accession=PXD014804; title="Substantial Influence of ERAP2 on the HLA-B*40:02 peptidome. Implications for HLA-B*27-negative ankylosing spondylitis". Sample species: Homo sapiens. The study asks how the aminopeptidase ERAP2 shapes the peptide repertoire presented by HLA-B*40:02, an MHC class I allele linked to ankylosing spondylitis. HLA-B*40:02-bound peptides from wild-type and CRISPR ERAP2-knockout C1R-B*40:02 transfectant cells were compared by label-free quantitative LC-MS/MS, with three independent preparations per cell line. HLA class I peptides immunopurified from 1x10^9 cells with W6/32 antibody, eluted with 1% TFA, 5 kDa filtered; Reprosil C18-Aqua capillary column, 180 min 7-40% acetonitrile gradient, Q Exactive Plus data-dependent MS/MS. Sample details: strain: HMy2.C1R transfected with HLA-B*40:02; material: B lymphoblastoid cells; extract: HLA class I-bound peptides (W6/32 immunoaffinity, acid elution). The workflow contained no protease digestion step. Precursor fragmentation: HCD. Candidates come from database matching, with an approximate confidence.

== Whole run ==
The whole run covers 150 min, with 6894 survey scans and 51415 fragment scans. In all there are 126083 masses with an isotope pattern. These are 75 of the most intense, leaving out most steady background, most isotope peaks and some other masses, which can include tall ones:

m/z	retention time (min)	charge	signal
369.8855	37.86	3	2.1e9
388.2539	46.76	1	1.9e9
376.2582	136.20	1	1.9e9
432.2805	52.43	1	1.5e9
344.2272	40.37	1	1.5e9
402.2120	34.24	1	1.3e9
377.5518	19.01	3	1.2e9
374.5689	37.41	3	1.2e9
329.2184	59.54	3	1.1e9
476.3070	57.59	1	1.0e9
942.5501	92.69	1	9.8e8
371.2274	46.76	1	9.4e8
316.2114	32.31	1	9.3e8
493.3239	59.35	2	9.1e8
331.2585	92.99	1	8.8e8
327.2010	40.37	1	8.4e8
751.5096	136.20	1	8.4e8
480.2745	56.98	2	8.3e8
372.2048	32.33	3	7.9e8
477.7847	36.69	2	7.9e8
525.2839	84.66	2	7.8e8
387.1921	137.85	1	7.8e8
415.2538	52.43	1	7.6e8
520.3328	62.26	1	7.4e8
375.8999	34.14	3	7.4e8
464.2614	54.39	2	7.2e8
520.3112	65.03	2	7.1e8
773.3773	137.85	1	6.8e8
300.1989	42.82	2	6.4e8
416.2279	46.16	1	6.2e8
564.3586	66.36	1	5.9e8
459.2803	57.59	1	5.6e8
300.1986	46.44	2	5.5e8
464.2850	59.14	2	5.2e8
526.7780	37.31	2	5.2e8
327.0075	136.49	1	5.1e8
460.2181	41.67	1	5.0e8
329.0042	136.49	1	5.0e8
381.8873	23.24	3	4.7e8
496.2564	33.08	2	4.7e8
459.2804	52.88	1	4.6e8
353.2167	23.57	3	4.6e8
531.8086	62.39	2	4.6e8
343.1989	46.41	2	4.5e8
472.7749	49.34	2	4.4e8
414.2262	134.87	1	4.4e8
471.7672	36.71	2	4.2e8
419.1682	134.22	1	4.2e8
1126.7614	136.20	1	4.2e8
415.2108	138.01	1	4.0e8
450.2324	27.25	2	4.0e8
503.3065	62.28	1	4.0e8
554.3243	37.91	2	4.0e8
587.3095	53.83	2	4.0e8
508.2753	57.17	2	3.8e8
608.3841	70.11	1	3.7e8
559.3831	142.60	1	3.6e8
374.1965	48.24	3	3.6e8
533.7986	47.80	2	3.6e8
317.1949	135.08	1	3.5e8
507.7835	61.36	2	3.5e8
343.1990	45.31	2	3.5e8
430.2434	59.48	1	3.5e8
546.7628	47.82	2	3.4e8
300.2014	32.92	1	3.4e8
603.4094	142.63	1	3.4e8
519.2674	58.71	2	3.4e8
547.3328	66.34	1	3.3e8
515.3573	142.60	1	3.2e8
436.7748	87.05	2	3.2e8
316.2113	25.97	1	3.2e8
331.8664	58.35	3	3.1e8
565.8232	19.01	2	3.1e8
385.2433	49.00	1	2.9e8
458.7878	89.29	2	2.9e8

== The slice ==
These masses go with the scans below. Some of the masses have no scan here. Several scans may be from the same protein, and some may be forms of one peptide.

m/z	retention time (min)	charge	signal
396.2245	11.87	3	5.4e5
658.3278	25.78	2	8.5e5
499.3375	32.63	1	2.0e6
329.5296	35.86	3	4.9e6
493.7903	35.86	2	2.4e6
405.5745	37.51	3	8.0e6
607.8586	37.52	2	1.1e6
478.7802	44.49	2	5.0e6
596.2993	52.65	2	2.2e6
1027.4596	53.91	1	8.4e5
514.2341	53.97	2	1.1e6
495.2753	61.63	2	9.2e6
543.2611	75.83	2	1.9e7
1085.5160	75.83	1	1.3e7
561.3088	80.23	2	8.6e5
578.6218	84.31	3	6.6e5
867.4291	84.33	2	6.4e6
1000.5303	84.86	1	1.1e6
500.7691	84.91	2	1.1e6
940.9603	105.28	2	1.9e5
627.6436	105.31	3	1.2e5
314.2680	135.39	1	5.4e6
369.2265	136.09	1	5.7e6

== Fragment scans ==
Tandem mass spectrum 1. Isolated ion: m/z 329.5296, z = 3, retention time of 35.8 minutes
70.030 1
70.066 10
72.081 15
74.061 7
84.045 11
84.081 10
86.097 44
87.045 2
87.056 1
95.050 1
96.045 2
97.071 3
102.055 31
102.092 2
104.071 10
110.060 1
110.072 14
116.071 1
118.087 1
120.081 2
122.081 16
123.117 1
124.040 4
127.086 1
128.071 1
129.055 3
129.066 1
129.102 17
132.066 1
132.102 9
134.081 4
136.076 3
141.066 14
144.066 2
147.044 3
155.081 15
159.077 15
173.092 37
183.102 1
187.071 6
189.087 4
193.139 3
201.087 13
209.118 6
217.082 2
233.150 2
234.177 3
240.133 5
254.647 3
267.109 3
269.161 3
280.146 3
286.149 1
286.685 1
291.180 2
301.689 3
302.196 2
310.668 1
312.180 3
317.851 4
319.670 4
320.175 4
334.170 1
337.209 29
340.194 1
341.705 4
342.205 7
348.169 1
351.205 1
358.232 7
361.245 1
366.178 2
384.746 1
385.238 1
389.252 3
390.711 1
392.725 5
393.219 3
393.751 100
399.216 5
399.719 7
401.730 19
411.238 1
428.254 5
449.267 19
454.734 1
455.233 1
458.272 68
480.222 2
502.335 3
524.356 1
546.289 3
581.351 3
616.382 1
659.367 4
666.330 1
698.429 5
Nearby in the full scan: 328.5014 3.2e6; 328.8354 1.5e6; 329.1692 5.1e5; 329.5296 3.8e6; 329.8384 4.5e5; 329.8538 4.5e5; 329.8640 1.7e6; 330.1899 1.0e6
Top hit: AEAGRLRTL (secure, 99%)
Source protein: Coiled-coil domain-containing protein 88B (CCDC88B, A6NC98)
Fragment matches: y1+ 132.102, y2+ 233.150, y3+ 389.252, y4+ 502.335, y6++ 358.232, y7++ 393.751, y8++ 458.272, b2+ 201.087, y6-NH3+ 698.429, y7-H2O++ 384.746, y7-NH3++ 385.238, y8-H2O++ 449.267, a2+ 173.092, int. AG 129.066, imm. T 74.061, imm. E-H2O 84.045, imm. L/I 86.097, imm. E 102.055

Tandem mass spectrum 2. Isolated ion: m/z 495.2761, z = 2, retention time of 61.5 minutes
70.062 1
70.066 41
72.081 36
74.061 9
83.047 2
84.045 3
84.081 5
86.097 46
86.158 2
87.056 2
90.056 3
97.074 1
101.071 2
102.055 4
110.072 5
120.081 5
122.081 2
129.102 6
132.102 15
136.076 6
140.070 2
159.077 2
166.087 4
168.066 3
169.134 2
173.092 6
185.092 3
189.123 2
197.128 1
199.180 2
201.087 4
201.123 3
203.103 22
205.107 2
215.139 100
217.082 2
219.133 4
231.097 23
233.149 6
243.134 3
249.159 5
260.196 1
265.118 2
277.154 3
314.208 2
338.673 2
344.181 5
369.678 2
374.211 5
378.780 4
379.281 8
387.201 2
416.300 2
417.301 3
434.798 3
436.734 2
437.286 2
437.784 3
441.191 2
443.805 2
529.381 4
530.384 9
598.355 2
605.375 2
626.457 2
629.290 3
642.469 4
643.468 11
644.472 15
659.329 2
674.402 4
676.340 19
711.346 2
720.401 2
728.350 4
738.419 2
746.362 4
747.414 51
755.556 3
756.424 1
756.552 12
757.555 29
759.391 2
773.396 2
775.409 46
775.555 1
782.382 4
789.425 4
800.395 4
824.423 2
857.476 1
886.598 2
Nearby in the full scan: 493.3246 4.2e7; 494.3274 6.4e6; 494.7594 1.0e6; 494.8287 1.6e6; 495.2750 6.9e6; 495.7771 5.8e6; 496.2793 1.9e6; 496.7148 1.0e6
Top hit: YERINVPV (uncertain, 60%)
Source protein: Integral membrane protein 2C (ITM2C, Q9NQX7), if the peptide is right
Fragment matches: y2+ 215.139, y3+ 314.208, b5+ 676.340, b5++ 338.673, b6+ 775.409, b7++ 436.734, y2-H2O+ 197.128, a2+ 265.118, a6+ 747.414, imm. P 70.066, imm. V 72.081, imm. E-H2O 84.045, imm. L/I 86.097, imm. N 87.056, imm. E 102.055, imm. Y 136.076

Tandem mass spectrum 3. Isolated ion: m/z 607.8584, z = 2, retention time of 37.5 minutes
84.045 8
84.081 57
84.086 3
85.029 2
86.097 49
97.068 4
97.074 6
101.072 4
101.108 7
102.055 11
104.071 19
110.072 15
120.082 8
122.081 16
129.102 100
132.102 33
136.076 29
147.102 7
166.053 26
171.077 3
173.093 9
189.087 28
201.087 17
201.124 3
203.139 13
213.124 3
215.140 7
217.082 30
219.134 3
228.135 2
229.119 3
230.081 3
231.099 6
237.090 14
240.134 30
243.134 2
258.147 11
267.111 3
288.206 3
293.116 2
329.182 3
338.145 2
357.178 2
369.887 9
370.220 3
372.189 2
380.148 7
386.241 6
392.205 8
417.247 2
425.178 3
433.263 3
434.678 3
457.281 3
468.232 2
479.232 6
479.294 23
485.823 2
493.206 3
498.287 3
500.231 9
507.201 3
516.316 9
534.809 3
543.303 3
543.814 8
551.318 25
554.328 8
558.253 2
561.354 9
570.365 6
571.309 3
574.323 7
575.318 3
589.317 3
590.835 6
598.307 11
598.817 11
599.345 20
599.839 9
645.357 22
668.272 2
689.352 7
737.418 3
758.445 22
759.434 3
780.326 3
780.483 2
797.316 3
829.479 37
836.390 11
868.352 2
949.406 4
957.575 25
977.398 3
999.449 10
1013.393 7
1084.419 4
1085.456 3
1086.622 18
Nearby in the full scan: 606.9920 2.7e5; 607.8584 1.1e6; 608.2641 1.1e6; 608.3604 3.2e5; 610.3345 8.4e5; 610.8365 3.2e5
Top hit: KEKAIEVERI (secure, 99%)
Source protein: Guanylate-binding protein 2 (GBP2, P32456)
Fragment matches: y1+ 132.102, y2+ 288.206, y3+ 417.247, y4+ 516.316, y5+ 645.357, y6+ 758.445, y7+ 829.479, y8+ 957.575, y8++ 479.294, y9+ 1086.622, y9++ 543.814, b2+ 258.147, b3+ 386.241, b4+ 457.281, b5+ 570.365, y9-H2O++ 534.809, b2-H2O+ 240.134, a1+ 101.108, p-NH3++ 599.345, int. EKA 329.182, imm. E-H2O 84.045, imm. K-NH3 84.081, imm. L/I 86.097, imm. E 102.055

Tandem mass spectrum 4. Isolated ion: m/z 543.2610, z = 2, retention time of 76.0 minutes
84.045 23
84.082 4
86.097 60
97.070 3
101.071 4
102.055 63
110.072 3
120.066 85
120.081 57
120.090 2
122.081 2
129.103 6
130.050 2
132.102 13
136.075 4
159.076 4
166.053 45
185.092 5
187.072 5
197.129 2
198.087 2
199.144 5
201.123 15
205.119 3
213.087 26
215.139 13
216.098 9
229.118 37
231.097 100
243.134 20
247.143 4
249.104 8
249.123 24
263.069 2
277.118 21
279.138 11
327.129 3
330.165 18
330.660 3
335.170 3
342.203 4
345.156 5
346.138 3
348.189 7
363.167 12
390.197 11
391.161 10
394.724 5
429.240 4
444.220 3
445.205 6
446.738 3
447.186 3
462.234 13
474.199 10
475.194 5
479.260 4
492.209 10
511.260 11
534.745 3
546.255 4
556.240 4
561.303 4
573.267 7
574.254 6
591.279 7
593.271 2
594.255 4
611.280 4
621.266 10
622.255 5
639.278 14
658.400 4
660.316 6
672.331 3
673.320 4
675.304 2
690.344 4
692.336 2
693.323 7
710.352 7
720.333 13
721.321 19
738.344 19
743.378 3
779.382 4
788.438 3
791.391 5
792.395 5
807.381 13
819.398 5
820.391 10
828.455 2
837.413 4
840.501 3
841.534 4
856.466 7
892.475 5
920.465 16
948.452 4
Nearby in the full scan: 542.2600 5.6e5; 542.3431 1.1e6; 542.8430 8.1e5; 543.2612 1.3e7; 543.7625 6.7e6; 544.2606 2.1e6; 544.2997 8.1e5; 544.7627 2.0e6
Top hit: FENTFVVET (secure, 99%)
Source protein: Integral membrane protein 2C (ITM2C, Q9NQX7)
Fragment matches: y1+ 120.066, b2+ 277.118, b3+ 391.161, b4+ 492.209, b5+ 639.278, b6+ 738.344, b7+ 837.413, y1-H2O+ 102.055, y2-H2O+ 231.097, y3-H2O+ 330.165, y7-H2O+ 791.391, b4-H2O+ 474.199, b5-H2O+ 621.266, b5-NH3+ 622.255, b6-H2O+ 720.333, b6-NH3+ 721.321, b7-H2O+ 819.398, b7-NH3+ 820.391, b8-H2O+ 948.452, a2+ 249.123, a3+ 363.167, a5+ 611.280, a6+ 710.352, p-NH3++ 534.745, int. NT-H2O 198.087, int. VV 199.144, int. VE-CO 201.123, int. NT 216.098, int. VE 229.118, int. FV 247.143, int. TFV 348.189, int. NTFV 462.234, imm. E-H2O 84.045, imm. F 120.081

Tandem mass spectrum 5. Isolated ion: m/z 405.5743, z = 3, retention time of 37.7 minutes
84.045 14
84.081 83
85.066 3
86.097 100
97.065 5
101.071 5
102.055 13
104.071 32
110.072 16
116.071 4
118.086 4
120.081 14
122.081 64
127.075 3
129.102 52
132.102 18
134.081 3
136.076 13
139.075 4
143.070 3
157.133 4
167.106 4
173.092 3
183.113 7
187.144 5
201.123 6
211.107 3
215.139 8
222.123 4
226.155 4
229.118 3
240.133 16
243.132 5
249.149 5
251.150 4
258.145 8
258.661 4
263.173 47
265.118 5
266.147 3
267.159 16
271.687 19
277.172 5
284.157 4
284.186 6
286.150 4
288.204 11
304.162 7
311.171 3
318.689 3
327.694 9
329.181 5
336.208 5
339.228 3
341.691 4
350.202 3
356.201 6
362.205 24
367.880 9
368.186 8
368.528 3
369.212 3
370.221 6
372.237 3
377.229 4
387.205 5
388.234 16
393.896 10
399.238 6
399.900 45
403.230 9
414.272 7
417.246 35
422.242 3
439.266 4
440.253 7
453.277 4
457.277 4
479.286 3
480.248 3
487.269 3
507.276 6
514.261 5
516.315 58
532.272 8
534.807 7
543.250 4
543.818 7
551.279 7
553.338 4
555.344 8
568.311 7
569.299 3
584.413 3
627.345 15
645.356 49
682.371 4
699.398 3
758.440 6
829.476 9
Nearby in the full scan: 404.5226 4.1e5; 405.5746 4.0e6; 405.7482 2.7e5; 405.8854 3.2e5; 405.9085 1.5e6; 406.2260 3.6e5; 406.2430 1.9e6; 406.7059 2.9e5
The same neutral mass as scan 3, in a different charge state and at about the same time. The peaks in common include scan 3's y1+, y2+, y3+, y4+, y5+, y6+, y7+ and y8++.
Top hit: KEKAIEVERI (secure, 99%)
Source protein: Guanylate-binding protein 2 (GBP2, P32456)
Fragment matches: y1+ 132.102, y2+ 288.204, y3+ 417.246, y4+ 516.315, y4++ 258.661, y5+ 645.356, y6+ 758.440, y7+ 829.476, y8++ 479.286, b2+ 258.145, b4+ 457.277, b6+ 699.398, b6++ 350.202, y3-H2O+ 399.238, y5-H2O+ 627.345, y9-H2O++ 534.807, b2-H2O+ 240.133, b3-NH3+ 369.212, b4-H2O+ 439.266, b4-NH3+ 440.253, b5-NH3+ 553.338, b5-NH3++ 277.172, b6-NH3+ 682.371, b6-NH3++ 341.691, p-NH3+++ 399.900, int. EKA-H2O 311.171, int. EKA 329.181, int. EVER 514.261, imm. E-H2O 84.045, imm. K-NH3 84.081, imm. L/I 86.097, imm. E 102.055

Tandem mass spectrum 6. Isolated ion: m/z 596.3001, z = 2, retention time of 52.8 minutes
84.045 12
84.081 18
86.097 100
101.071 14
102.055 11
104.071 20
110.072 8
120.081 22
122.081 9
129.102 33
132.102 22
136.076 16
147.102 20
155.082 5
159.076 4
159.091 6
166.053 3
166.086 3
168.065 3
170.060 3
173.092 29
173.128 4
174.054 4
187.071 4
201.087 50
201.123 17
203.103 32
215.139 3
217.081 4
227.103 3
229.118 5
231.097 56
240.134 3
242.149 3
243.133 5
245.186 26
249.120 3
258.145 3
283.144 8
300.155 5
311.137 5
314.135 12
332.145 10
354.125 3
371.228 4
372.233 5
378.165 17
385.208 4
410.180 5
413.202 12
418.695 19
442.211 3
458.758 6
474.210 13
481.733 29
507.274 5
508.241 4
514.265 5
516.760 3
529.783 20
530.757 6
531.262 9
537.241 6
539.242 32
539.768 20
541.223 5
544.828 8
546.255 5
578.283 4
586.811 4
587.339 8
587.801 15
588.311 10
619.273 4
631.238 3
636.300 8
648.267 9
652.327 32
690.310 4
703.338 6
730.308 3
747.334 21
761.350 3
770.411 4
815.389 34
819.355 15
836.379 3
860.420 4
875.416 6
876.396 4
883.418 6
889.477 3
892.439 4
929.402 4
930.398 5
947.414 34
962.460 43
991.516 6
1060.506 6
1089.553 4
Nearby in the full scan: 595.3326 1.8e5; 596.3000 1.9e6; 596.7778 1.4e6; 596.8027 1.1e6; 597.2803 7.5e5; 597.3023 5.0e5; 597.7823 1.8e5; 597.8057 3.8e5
Top hit: AEVKDM[+15.9949]EQLL (secure, 99%)
Source protein: Putative ATP-dependent DNA helicase DDX12 (DDX12P, Q92771) (or a close relative)
Fragment matches: y1+ 132.102, y2+ 245.186, y7+ 892.439, y8+ 991.516, b2+ 201.087, b3+ 300.155, b6+ 690.310, b7+ 819.355, b7++ 410.180, b8+ 947.414, b8++ 474.210, b9+ 1060.506, b9++ 530.757, y7-NH3+ 875.416, b8-CH4SO+ 883.418, b8-H2O+ 929.402, b8-NH3+ 930.398, a2+ 173.092, imm. E-H2O 84.045, imm. K-NH3 84.081, imm. L/I 86.097, imm. Q 101.071, imm. E 102.055

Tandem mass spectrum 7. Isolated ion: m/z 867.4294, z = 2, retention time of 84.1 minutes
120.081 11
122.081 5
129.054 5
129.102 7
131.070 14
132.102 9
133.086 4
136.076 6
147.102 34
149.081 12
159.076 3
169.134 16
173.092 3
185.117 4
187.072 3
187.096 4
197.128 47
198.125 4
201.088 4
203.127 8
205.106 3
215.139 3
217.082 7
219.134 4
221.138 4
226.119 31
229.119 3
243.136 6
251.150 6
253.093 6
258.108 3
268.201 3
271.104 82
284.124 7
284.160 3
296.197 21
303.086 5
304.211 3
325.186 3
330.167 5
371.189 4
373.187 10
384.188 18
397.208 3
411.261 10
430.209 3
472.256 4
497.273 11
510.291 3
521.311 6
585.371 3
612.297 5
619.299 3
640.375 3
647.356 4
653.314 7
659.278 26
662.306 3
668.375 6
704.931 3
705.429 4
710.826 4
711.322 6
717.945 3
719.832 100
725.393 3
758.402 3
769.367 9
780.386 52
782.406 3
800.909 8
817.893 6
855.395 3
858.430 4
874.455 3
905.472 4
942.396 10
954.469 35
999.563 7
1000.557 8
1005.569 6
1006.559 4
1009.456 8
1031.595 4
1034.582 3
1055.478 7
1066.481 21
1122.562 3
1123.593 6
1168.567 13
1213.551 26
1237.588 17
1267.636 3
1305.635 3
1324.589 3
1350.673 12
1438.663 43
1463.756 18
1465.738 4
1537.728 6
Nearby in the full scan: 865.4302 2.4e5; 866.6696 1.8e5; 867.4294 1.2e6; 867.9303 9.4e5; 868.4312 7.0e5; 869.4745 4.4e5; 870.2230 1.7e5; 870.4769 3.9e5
Top hit: VPVPQFGGGDPADIIHD (secure, 99%)
Source protein: Integral membrane protein 2C (ITM2C, Q9NQX7)
Fragment matches: y2+ 271.104, y3+ 384.188, y4+ 497.273, y5+ 612.297, y7+ 780.386, y10+ 1009.456, y11+ 1066.481, y12+ 1213.551, y14+ 1438.663, y14++ 719.832, y15+ 1537.728, y15++ 769.367, y16++ 817.893, b2+ 197.128, b3+ 296.197, b5+ 521.311, b6+ 668.375, b7+ 725.393, b10+ 954.469, b12+ 1122.562, b13+ 1237.588, b14+ 1350.673, b15+ 1463.756, b16++ 800.909, y2-H2O+ 253.093, y13-NH3+ 1324.589, y13-H2O++ 662.306, y14-H2O++ 710.826, y14-NH3++ 711.322, a2+ 169.134, a3+ 268.201, p-H2O++ 858.430, int. AD-CO 159.076, int. AD 187.072, int. PQ-CO 198.125, int. PQ 226.119, int. DI 229.119, int. IH 251.150, int. DPA 284.124, int. VPQ 325.186, int. PQF 373.187, int. PADI 397.208, int. PQFG 430.209, int. VPQF 472.256, int. PADII 510.291, imm. F 120.081

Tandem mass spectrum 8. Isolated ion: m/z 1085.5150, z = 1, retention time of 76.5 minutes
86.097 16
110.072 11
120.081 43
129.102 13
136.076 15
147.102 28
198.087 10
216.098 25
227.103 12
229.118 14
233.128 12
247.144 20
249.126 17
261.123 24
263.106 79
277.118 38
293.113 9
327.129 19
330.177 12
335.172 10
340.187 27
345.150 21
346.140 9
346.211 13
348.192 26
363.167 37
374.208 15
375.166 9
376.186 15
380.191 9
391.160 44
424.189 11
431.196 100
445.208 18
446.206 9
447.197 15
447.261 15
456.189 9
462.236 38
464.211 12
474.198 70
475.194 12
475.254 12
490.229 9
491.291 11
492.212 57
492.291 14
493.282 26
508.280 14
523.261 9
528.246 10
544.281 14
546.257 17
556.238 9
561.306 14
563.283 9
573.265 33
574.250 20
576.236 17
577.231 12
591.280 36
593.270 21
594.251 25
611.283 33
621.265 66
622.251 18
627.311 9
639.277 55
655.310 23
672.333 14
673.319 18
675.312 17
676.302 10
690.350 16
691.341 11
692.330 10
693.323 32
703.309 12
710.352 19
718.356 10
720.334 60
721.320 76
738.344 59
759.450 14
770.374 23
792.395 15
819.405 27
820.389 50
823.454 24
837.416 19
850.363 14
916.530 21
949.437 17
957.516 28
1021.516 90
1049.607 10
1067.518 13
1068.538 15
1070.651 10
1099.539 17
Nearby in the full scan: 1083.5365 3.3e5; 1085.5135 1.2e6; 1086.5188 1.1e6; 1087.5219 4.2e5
The same neutral mass as scan 4, at another charge. Recurring here: that scan's b2+, b3+, b4+, b5+, b6+ and b7+.
Top hit: FENTFVVET (secure, 99%)
Source protein: Integral membrane protein 2C (ITM2C, Q9NQX7)
Fragment matches: b2+ 277.118, b3+ 391.160, b4+ 492.212, b5+ 639.277, b6+ 738.344, b7+ 837.416, b4-H2O+ 474.198, b5-H2O+ 621.265, b5-NH3+ 622.251, b6-H2O+ 720.334, b6-NH3+ 721.320, b7-H2O+ 819.405, b7-NH3+ 820.389, b8-NH3+ 949.437, a2+ 249.126, a3+ 363.167, a4+ 464.211, a5+ 611.283, a6+ 710.352, int. FVV 346.211, int. TFV 348.192, int. TFVV 447.261, int. NTFV 462.236, int. FVVE 475.254, imm. F 120.081

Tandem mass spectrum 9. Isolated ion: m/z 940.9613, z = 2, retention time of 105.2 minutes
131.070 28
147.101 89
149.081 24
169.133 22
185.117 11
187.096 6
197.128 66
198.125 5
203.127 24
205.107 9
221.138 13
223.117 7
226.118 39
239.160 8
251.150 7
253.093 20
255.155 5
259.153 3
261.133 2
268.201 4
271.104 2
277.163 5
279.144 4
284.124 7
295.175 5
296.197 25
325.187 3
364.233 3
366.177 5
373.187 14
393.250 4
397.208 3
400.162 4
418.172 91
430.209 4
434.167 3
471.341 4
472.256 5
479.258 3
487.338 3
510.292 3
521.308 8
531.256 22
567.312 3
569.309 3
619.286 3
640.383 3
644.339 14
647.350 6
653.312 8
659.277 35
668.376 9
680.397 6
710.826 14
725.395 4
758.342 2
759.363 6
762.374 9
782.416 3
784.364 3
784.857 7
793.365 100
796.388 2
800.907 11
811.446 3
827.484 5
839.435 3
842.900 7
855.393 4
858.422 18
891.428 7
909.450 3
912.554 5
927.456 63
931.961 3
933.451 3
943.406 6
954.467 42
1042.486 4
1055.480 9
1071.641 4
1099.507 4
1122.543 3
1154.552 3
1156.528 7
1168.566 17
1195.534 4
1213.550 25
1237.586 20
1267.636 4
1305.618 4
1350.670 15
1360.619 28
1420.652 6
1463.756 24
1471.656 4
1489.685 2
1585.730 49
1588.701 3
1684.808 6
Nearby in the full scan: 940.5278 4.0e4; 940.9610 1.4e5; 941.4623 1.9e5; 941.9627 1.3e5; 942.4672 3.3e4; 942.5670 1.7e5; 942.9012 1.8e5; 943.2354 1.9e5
Against scan 7, the neutral mass is about 147.06 Da heavier. The peaks in common include that scan's b5+, b6+, b7+, b10+, b13+, b14+, b15+ and b16++. Shifted by that mass: that scan's y2+ to 418.172 (y3+ here), y3+ to 531.256 (y4+ here), y4+ to 644.339 (y5+ here), y5+ to 759.363 (y6+ here), y7+ to 927.456 (y8+ here).
Top hit: VPVPQFGGGDPADIIHDF (secure, 99%)
Source protein: Integral membrane protein 2C (ITM2C, Q9NQX7)
Fragment matches: y3+ 418.172, y4+ 531.256, y5+ 644.339, y6+ 759.363, y8+ 927.456, y9+ 1042.486, y10+ 1099.507, y11+ 1156.528, y12+ 1213.550, y13+ 1360.619, y15+ 1585.730, y15++ 793.365, y16+ 1684.808, y16++ 842.900, y17++ 891.428, b2+ 197.128, b3+ 296.197, b4+ 393.250, b5+ 521.308, b6+ 668.376, b7+ 725.395, b8+ 782.416, b9+ 839.435, b10+ 954.467, b13+ 1237.586, b14+ 1350.670, b15+ 1463.756, b16++ 800.907, b17++ 858.422, y3-H2O+ 400.162, y8-H2O+ 909.450, y12-H2O+ 1195.534, y14-NH3+ 1471.656, y15-H2O++ 784.364, y15-NH3++ 784.857, a2+ 169.133, a3+ 268.201, a6+ 640.383, a9+ 811.446, p-H2O++ 931.961, int. PQ-CO 198.125, int. PQ 226.118, int. IH 251.150, int. HD 253.093, int. DPA 284.124, int. VPQ 325.187, int. IIH 364.233, int. IHD 366.177, int. PQF 373.187, int. PADI 397.208, int. PQFG 430.209, int. VPQF 472.256, int. DIIH 479.258, int. PADII 510.292, int. PVPQF 569.309, int. PADIIH 647.350

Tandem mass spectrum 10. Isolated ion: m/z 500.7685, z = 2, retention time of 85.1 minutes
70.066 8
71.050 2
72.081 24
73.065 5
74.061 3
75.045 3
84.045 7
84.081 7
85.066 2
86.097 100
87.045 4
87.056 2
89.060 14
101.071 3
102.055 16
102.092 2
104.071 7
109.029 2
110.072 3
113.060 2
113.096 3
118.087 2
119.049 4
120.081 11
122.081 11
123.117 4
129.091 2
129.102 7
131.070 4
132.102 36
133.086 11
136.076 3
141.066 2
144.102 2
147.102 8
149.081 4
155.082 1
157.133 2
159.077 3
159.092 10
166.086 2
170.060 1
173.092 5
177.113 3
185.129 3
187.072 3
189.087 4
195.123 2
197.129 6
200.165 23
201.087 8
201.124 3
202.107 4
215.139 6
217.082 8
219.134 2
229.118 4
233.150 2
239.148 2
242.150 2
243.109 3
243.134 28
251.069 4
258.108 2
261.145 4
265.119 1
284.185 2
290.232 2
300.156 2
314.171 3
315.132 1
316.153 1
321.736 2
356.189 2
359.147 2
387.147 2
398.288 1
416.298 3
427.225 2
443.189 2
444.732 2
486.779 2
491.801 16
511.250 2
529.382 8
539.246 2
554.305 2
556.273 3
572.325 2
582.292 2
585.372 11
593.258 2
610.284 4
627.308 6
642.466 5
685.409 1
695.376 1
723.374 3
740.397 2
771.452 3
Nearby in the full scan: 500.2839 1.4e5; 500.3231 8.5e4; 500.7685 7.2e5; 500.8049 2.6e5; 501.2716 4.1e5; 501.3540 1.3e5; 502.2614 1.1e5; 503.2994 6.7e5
Top hit: AENQLALEL (secure, 99%)
Source protein: Rho GTPase-activating protein 17 (ARHGAP17, Q68EM7)
Fragment matches: y1+ 132.102, y2+ 261.145, b2+ 201.087, b3+ 315.132, b4+ 443.189, b5+ 556.273, b6+ 627.308, b7+ 740.397, y2-H2O+ 243.134, b5-NH3+ 539.246, b6-NH3+ 610.284, b7-NH3+ 723.374, a2+ 173.092, int. ALE 314.171, imm. E-H2O 84.045, imm. L/I 86.097, imm. N 87.056, imm. Q 101.071, imm. E 102.055

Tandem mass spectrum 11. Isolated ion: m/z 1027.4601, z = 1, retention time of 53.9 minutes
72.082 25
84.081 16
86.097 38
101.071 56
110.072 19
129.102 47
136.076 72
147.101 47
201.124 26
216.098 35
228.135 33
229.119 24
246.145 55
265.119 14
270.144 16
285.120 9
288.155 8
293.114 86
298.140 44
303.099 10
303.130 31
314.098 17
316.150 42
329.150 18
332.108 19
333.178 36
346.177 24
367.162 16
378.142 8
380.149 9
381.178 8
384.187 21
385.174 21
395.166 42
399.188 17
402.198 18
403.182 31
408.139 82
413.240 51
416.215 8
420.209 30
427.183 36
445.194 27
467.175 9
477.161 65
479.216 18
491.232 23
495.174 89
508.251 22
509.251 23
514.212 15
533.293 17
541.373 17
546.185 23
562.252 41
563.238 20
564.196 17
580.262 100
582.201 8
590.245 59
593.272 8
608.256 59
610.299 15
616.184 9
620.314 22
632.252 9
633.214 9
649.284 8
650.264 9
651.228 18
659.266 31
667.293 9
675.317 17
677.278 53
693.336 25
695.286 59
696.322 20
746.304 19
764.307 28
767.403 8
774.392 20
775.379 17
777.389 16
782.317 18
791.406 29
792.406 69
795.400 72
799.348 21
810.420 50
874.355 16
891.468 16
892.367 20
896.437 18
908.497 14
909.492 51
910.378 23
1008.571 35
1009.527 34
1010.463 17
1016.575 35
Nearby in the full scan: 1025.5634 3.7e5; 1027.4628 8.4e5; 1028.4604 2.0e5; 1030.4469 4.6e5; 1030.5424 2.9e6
Top hit: YEDSLSSQV (secure, 99%)
Source protein: Integral membrane protein 2C (ITM2C, Q9NQX7)
Fragment matches: y2+ 246.145, y3+ 333.178, y4+ 420.209, y5+ 533.293, b2+ 293.114, b3+ 408.139, b4+ 495.174, b5+ 608.256, b6+ 695.286, b7+ 782.317, b8+ 910.378, y2-H2O+ 228.135, y4-H2O+ 402.198, y4-NH3+ 403.182, b4-H2O+ 477.161, b5-H2O+ 590.245, b6-H2O+ 677.278, b7-H2O+ 764.307, b8-H2O+ 892.367, a2+ 265.119, a3+ 380.149, a4+ 467.175, a5+ 580.262, a6+ 667.293, int. SLS-H2O 270.144, int. SSQ-H2O 285.120, int. SLS 288.155, int. DSL-H2O 298.140, int. SSQ 303.130, int. EDS-H2O 314.098, int. DSL 316.150, int. EDS 332.108, int. LSSQ 416.215, int. EDSL 445.194, imm. V 72.082, imm. L/I 86.097, imm. Q 101.071, imm. Y 136.076

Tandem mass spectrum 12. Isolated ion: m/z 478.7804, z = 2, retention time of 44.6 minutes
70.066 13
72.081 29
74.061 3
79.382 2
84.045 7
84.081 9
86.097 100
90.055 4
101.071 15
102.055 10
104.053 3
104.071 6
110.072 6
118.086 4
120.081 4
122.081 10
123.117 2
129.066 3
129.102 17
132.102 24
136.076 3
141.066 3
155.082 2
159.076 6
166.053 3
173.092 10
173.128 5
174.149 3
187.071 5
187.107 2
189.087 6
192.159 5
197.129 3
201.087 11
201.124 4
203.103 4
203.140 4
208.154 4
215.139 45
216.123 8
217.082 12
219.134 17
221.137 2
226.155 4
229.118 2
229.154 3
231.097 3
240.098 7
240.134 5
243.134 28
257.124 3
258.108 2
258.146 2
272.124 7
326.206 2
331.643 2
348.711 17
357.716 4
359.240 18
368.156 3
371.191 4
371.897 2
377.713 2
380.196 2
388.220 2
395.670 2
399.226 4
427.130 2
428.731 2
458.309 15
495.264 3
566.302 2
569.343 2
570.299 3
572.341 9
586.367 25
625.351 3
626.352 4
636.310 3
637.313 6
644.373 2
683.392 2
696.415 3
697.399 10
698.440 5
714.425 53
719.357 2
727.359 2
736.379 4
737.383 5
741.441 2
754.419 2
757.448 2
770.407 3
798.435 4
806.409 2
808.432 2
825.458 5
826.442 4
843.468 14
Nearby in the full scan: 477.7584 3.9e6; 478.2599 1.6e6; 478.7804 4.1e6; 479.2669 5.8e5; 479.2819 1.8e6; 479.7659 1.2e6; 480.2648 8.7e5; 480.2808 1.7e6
Top hit: LEQQVRAL (secure, 99%)
Source protein: Protein max (MAX, P61244)
Fragment matches: y1+ 132.102, y2+ 203.140, y3+ 359.240, y4+ 458.309, y5+ 586.367, y6+ 714.425, y6++ 357.716, y7+ 843.468, b2+ 243.134, b3+ 371.191, b6+ 754.419, b6++ 377.713, b7+ 825.458, y5-NH3+ 569.343, y6-NH3+ 697.399, y7-NH3+ 826.442, b7-NH3+ 808.432, a2+ 215.139, int. EQ-H2O 240.098, int. QQ 257.124, int. EQ 258.108, imm. V 72.081, imm. E-H2O 84.045, imm. L/I 86.097, imm. Q 101.071, imm. E 102.055

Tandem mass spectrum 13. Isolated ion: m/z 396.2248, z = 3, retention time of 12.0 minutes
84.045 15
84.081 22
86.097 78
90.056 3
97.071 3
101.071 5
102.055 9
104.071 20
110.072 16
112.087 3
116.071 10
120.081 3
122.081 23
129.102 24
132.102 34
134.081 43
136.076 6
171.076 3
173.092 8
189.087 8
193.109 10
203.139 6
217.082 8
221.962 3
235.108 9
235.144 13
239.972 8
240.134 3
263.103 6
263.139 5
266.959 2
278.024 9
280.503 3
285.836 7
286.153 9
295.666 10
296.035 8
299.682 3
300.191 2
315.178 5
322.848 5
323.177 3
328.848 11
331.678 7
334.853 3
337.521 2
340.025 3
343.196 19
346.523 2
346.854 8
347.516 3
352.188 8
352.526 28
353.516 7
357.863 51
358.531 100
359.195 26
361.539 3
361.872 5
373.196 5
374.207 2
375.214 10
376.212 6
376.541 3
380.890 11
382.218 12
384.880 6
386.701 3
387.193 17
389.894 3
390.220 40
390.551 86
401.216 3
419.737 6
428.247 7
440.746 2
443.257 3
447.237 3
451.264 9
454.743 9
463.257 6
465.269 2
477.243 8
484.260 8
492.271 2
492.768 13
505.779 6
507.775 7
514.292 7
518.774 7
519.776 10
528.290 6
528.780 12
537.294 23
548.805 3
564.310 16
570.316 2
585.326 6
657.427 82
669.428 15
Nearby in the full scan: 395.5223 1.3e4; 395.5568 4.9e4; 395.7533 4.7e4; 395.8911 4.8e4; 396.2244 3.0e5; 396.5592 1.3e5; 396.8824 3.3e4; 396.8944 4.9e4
Top hit: RERREKEAL (probable, 85%)
Source protein: Coiled-coil domain-containing protein 88B (CCDC88B, A6NC98)
Fragment matches: y1+ 132.102, y2+ 203.139, y7++ 451.264, b2+ 286.153, b4++ 299.682, b6++ 428.247, b7++ 492.768, b8++ 528.290, y4-NH3+ 443.257, b6-NH3++ 419.737, b7-NH3++ 484.260, b8-NH3++ 519.776, p-H2O+++ 390.220, p-NH3+++ 390.551, imm. E-H2O 84.045, imm. K-NH3 84.081, imm. L/I 86.097, imm. E 102.055, imm. R-NH3 112.087

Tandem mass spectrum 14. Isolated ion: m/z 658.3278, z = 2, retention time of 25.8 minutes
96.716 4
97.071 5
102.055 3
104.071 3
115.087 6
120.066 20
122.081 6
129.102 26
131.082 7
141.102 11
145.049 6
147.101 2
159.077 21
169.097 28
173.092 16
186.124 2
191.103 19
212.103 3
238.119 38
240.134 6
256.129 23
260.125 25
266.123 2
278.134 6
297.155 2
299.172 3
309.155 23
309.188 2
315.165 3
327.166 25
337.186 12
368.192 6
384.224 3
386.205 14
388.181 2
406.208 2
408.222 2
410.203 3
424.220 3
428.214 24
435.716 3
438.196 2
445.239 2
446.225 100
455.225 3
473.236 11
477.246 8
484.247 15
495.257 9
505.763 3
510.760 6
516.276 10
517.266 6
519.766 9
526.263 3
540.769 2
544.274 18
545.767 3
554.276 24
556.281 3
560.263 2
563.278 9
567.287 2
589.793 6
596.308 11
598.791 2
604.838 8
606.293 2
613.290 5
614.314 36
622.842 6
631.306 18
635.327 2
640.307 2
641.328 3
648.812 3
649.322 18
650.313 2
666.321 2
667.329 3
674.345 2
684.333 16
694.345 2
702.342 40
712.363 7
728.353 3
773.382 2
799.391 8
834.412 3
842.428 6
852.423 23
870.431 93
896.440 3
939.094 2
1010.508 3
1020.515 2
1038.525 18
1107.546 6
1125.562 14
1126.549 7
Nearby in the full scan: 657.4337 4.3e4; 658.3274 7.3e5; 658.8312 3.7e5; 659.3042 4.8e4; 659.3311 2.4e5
Top hit: ADKASASAPAPASAT (secure, 99%)
Source protein: Integral membrane protein 2C (ITM2C, Q9NQX7)
Fragment matches: y1+ 120.066, y2+ 191.103, y3+ 278.134, y5+ 446.225, y6+ 517.266, y7+ 614.314, b3+ 315.165, b4+ 386.205, b5+ 473.236, b6+ 544.274, b7+ 631.306, b8+ 702.342, b9+ 799.391, b10+ 870.431, b10++ 435.716, b11++ 484.247, b12+ 1038.525, b12++ 519.766, b13+ 1125.562, b13++ 563.278, y1-H2O+ 102.055, y2-H2O+ 173.092, y3-H2O+ 260.125, y5-H2O+ 428.214, y7-H2O+ 596.308, b3-H2O+ 297.155, b4-H2O+ 368.192, b5-H2O+ 455.225, b6-H2O+ 526.263, b7-H2O+ 613.290, b8-H2O+ 684.333, b10-H2O+ 852.423, b12-H2O+ 1020.515, b12-H2O++ 510.760, b13-H2O+ 1107.546, b13-H2O++ 554.276, b14-H2O++ 589.793, a2+ 159.077, a5+ 445.239, a6+ 516.276, a8+ 674.345, p-H2O++ 649.322, int. AP-CO 141.102, int. AP 169.097, int. SAP-H2O 238.119, int. APA 240.134, int. SAP 256.129, int. ASAP 327.166, int. APAP 337.186, int. PAPAS 424.220, int. PAPASA 495.257

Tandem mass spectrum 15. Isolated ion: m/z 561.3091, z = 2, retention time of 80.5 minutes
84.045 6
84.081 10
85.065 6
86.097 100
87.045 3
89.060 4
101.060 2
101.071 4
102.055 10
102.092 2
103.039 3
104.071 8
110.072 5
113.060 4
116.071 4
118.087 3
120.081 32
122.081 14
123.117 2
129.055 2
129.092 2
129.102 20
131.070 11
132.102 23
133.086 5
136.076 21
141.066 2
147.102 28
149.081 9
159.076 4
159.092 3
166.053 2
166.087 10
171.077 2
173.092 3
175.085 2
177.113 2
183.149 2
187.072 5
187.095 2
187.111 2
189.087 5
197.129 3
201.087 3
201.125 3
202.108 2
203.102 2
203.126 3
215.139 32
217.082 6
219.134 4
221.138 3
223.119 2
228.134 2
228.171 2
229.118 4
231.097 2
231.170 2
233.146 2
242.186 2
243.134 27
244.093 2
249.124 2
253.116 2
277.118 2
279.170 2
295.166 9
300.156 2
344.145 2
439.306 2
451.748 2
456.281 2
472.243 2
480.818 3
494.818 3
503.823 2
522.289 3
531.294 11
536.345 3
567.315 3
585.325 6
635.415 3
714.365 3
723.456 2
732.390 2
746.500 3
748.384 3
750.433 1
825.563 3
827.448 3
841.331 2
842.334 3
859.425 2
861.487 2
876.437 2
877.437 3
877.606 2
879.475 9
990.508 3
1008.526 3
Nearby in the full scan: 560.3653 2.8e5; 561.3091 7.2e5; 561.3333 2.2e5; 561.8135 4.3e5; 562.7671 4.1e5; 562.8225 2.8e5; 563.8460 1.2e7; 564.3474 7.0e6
Top hit: LEEDVKIYL (secure, 99%)
Source protein: Integral membrane protein 2C (ITM2C, Q9NQX7)
Fragment matches: y1+ 132.102, y2+ 295.166, y4+ 536.345, y5+ 635.415, y6+ 750.433, y7+ 879.475, y8+ 1008.526, b2+ 243.134, b6+ 714.365, b7+ 827.448, b8+ 990.508, y7-H2O+ 861.487, a2+ 215.139, int. EDV 344.145, int. DVKI 456.281, int. EDVK 472.243, imm. E-H2O 84.045, imm. K-NH3 84.081, imm. L/I 86.097, imm. E 102.055, imm. Y 136.076

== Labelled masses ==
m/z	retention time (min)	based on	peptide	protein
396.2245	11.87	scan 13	RERREKEAL	CCDC88B
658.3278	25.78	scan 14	ADKASASAPAPASAT	ITM2C
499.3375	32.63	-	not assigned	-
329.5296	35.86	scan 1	AEAGRLRTL	CCDC88B
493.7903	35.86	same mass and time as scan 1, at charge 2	AEAGRLRTL	CCDC88B
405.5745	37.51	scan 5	KEKAIEVERI	GBP2
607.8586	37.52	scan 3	KEKAIEVERI	GBP2
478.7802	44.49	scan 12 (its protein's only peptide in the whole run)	LEQQVRAL	MAX (rests on one peptide)
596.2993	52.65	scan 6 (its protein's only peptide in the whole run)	AEVKDM[+15.9949]EQLL	DDX12P (or a close relative) (rests on one peptide)
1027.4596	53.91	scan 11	YEDSLSSQV	ITM2C
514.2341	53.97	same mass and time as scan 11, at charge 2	YEDSLSSQV	ITM2C
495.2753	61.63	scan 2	YERINVPV (uncertain)	ITM2C, if the peptide is right
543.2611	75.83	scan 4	FENTFVVET	ITM2C
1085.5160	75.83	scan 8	FENTFVVET	ITM2C
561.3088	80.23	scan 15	LEEDVKIYL	ITM2C
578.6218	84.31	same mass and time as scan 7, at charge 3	VPVPQFGGGDPADIIHD	ITM2C
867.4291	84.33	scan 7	VPVPQFGGGDPADIIHD	ITM2C
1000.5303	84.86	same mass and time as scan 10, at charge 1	AENQLALEL	ARHGAP17
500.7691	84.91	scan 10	AENQLALEL	ARHGAP17
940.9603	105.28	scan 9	VPVPQFGGGDPADIIHDF	ITM2C
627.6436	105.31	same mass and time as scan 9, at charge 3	VPVPQFGGGDPADIIHDF	ITM2C
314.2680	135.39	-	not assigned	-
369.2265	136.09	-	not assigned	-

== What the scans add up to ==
- Scans 1 and 13: 2 peptides of Coiled-coil domain-containing protein 88B (CCDC88B, A6NC98). These scans cover residues 456-464 and 862-870 of its 1476 residues.
- Scans 4, 7, 8, 9, 11, 14 and 15: 6 peptides of Integral membrane protein 2C (ITM2C, Q9NQX7). These scans cover residues 18-32, 100-108, 114-122, 131-148 and 253-261 of its 267 residues. Scan 2 may belong here too.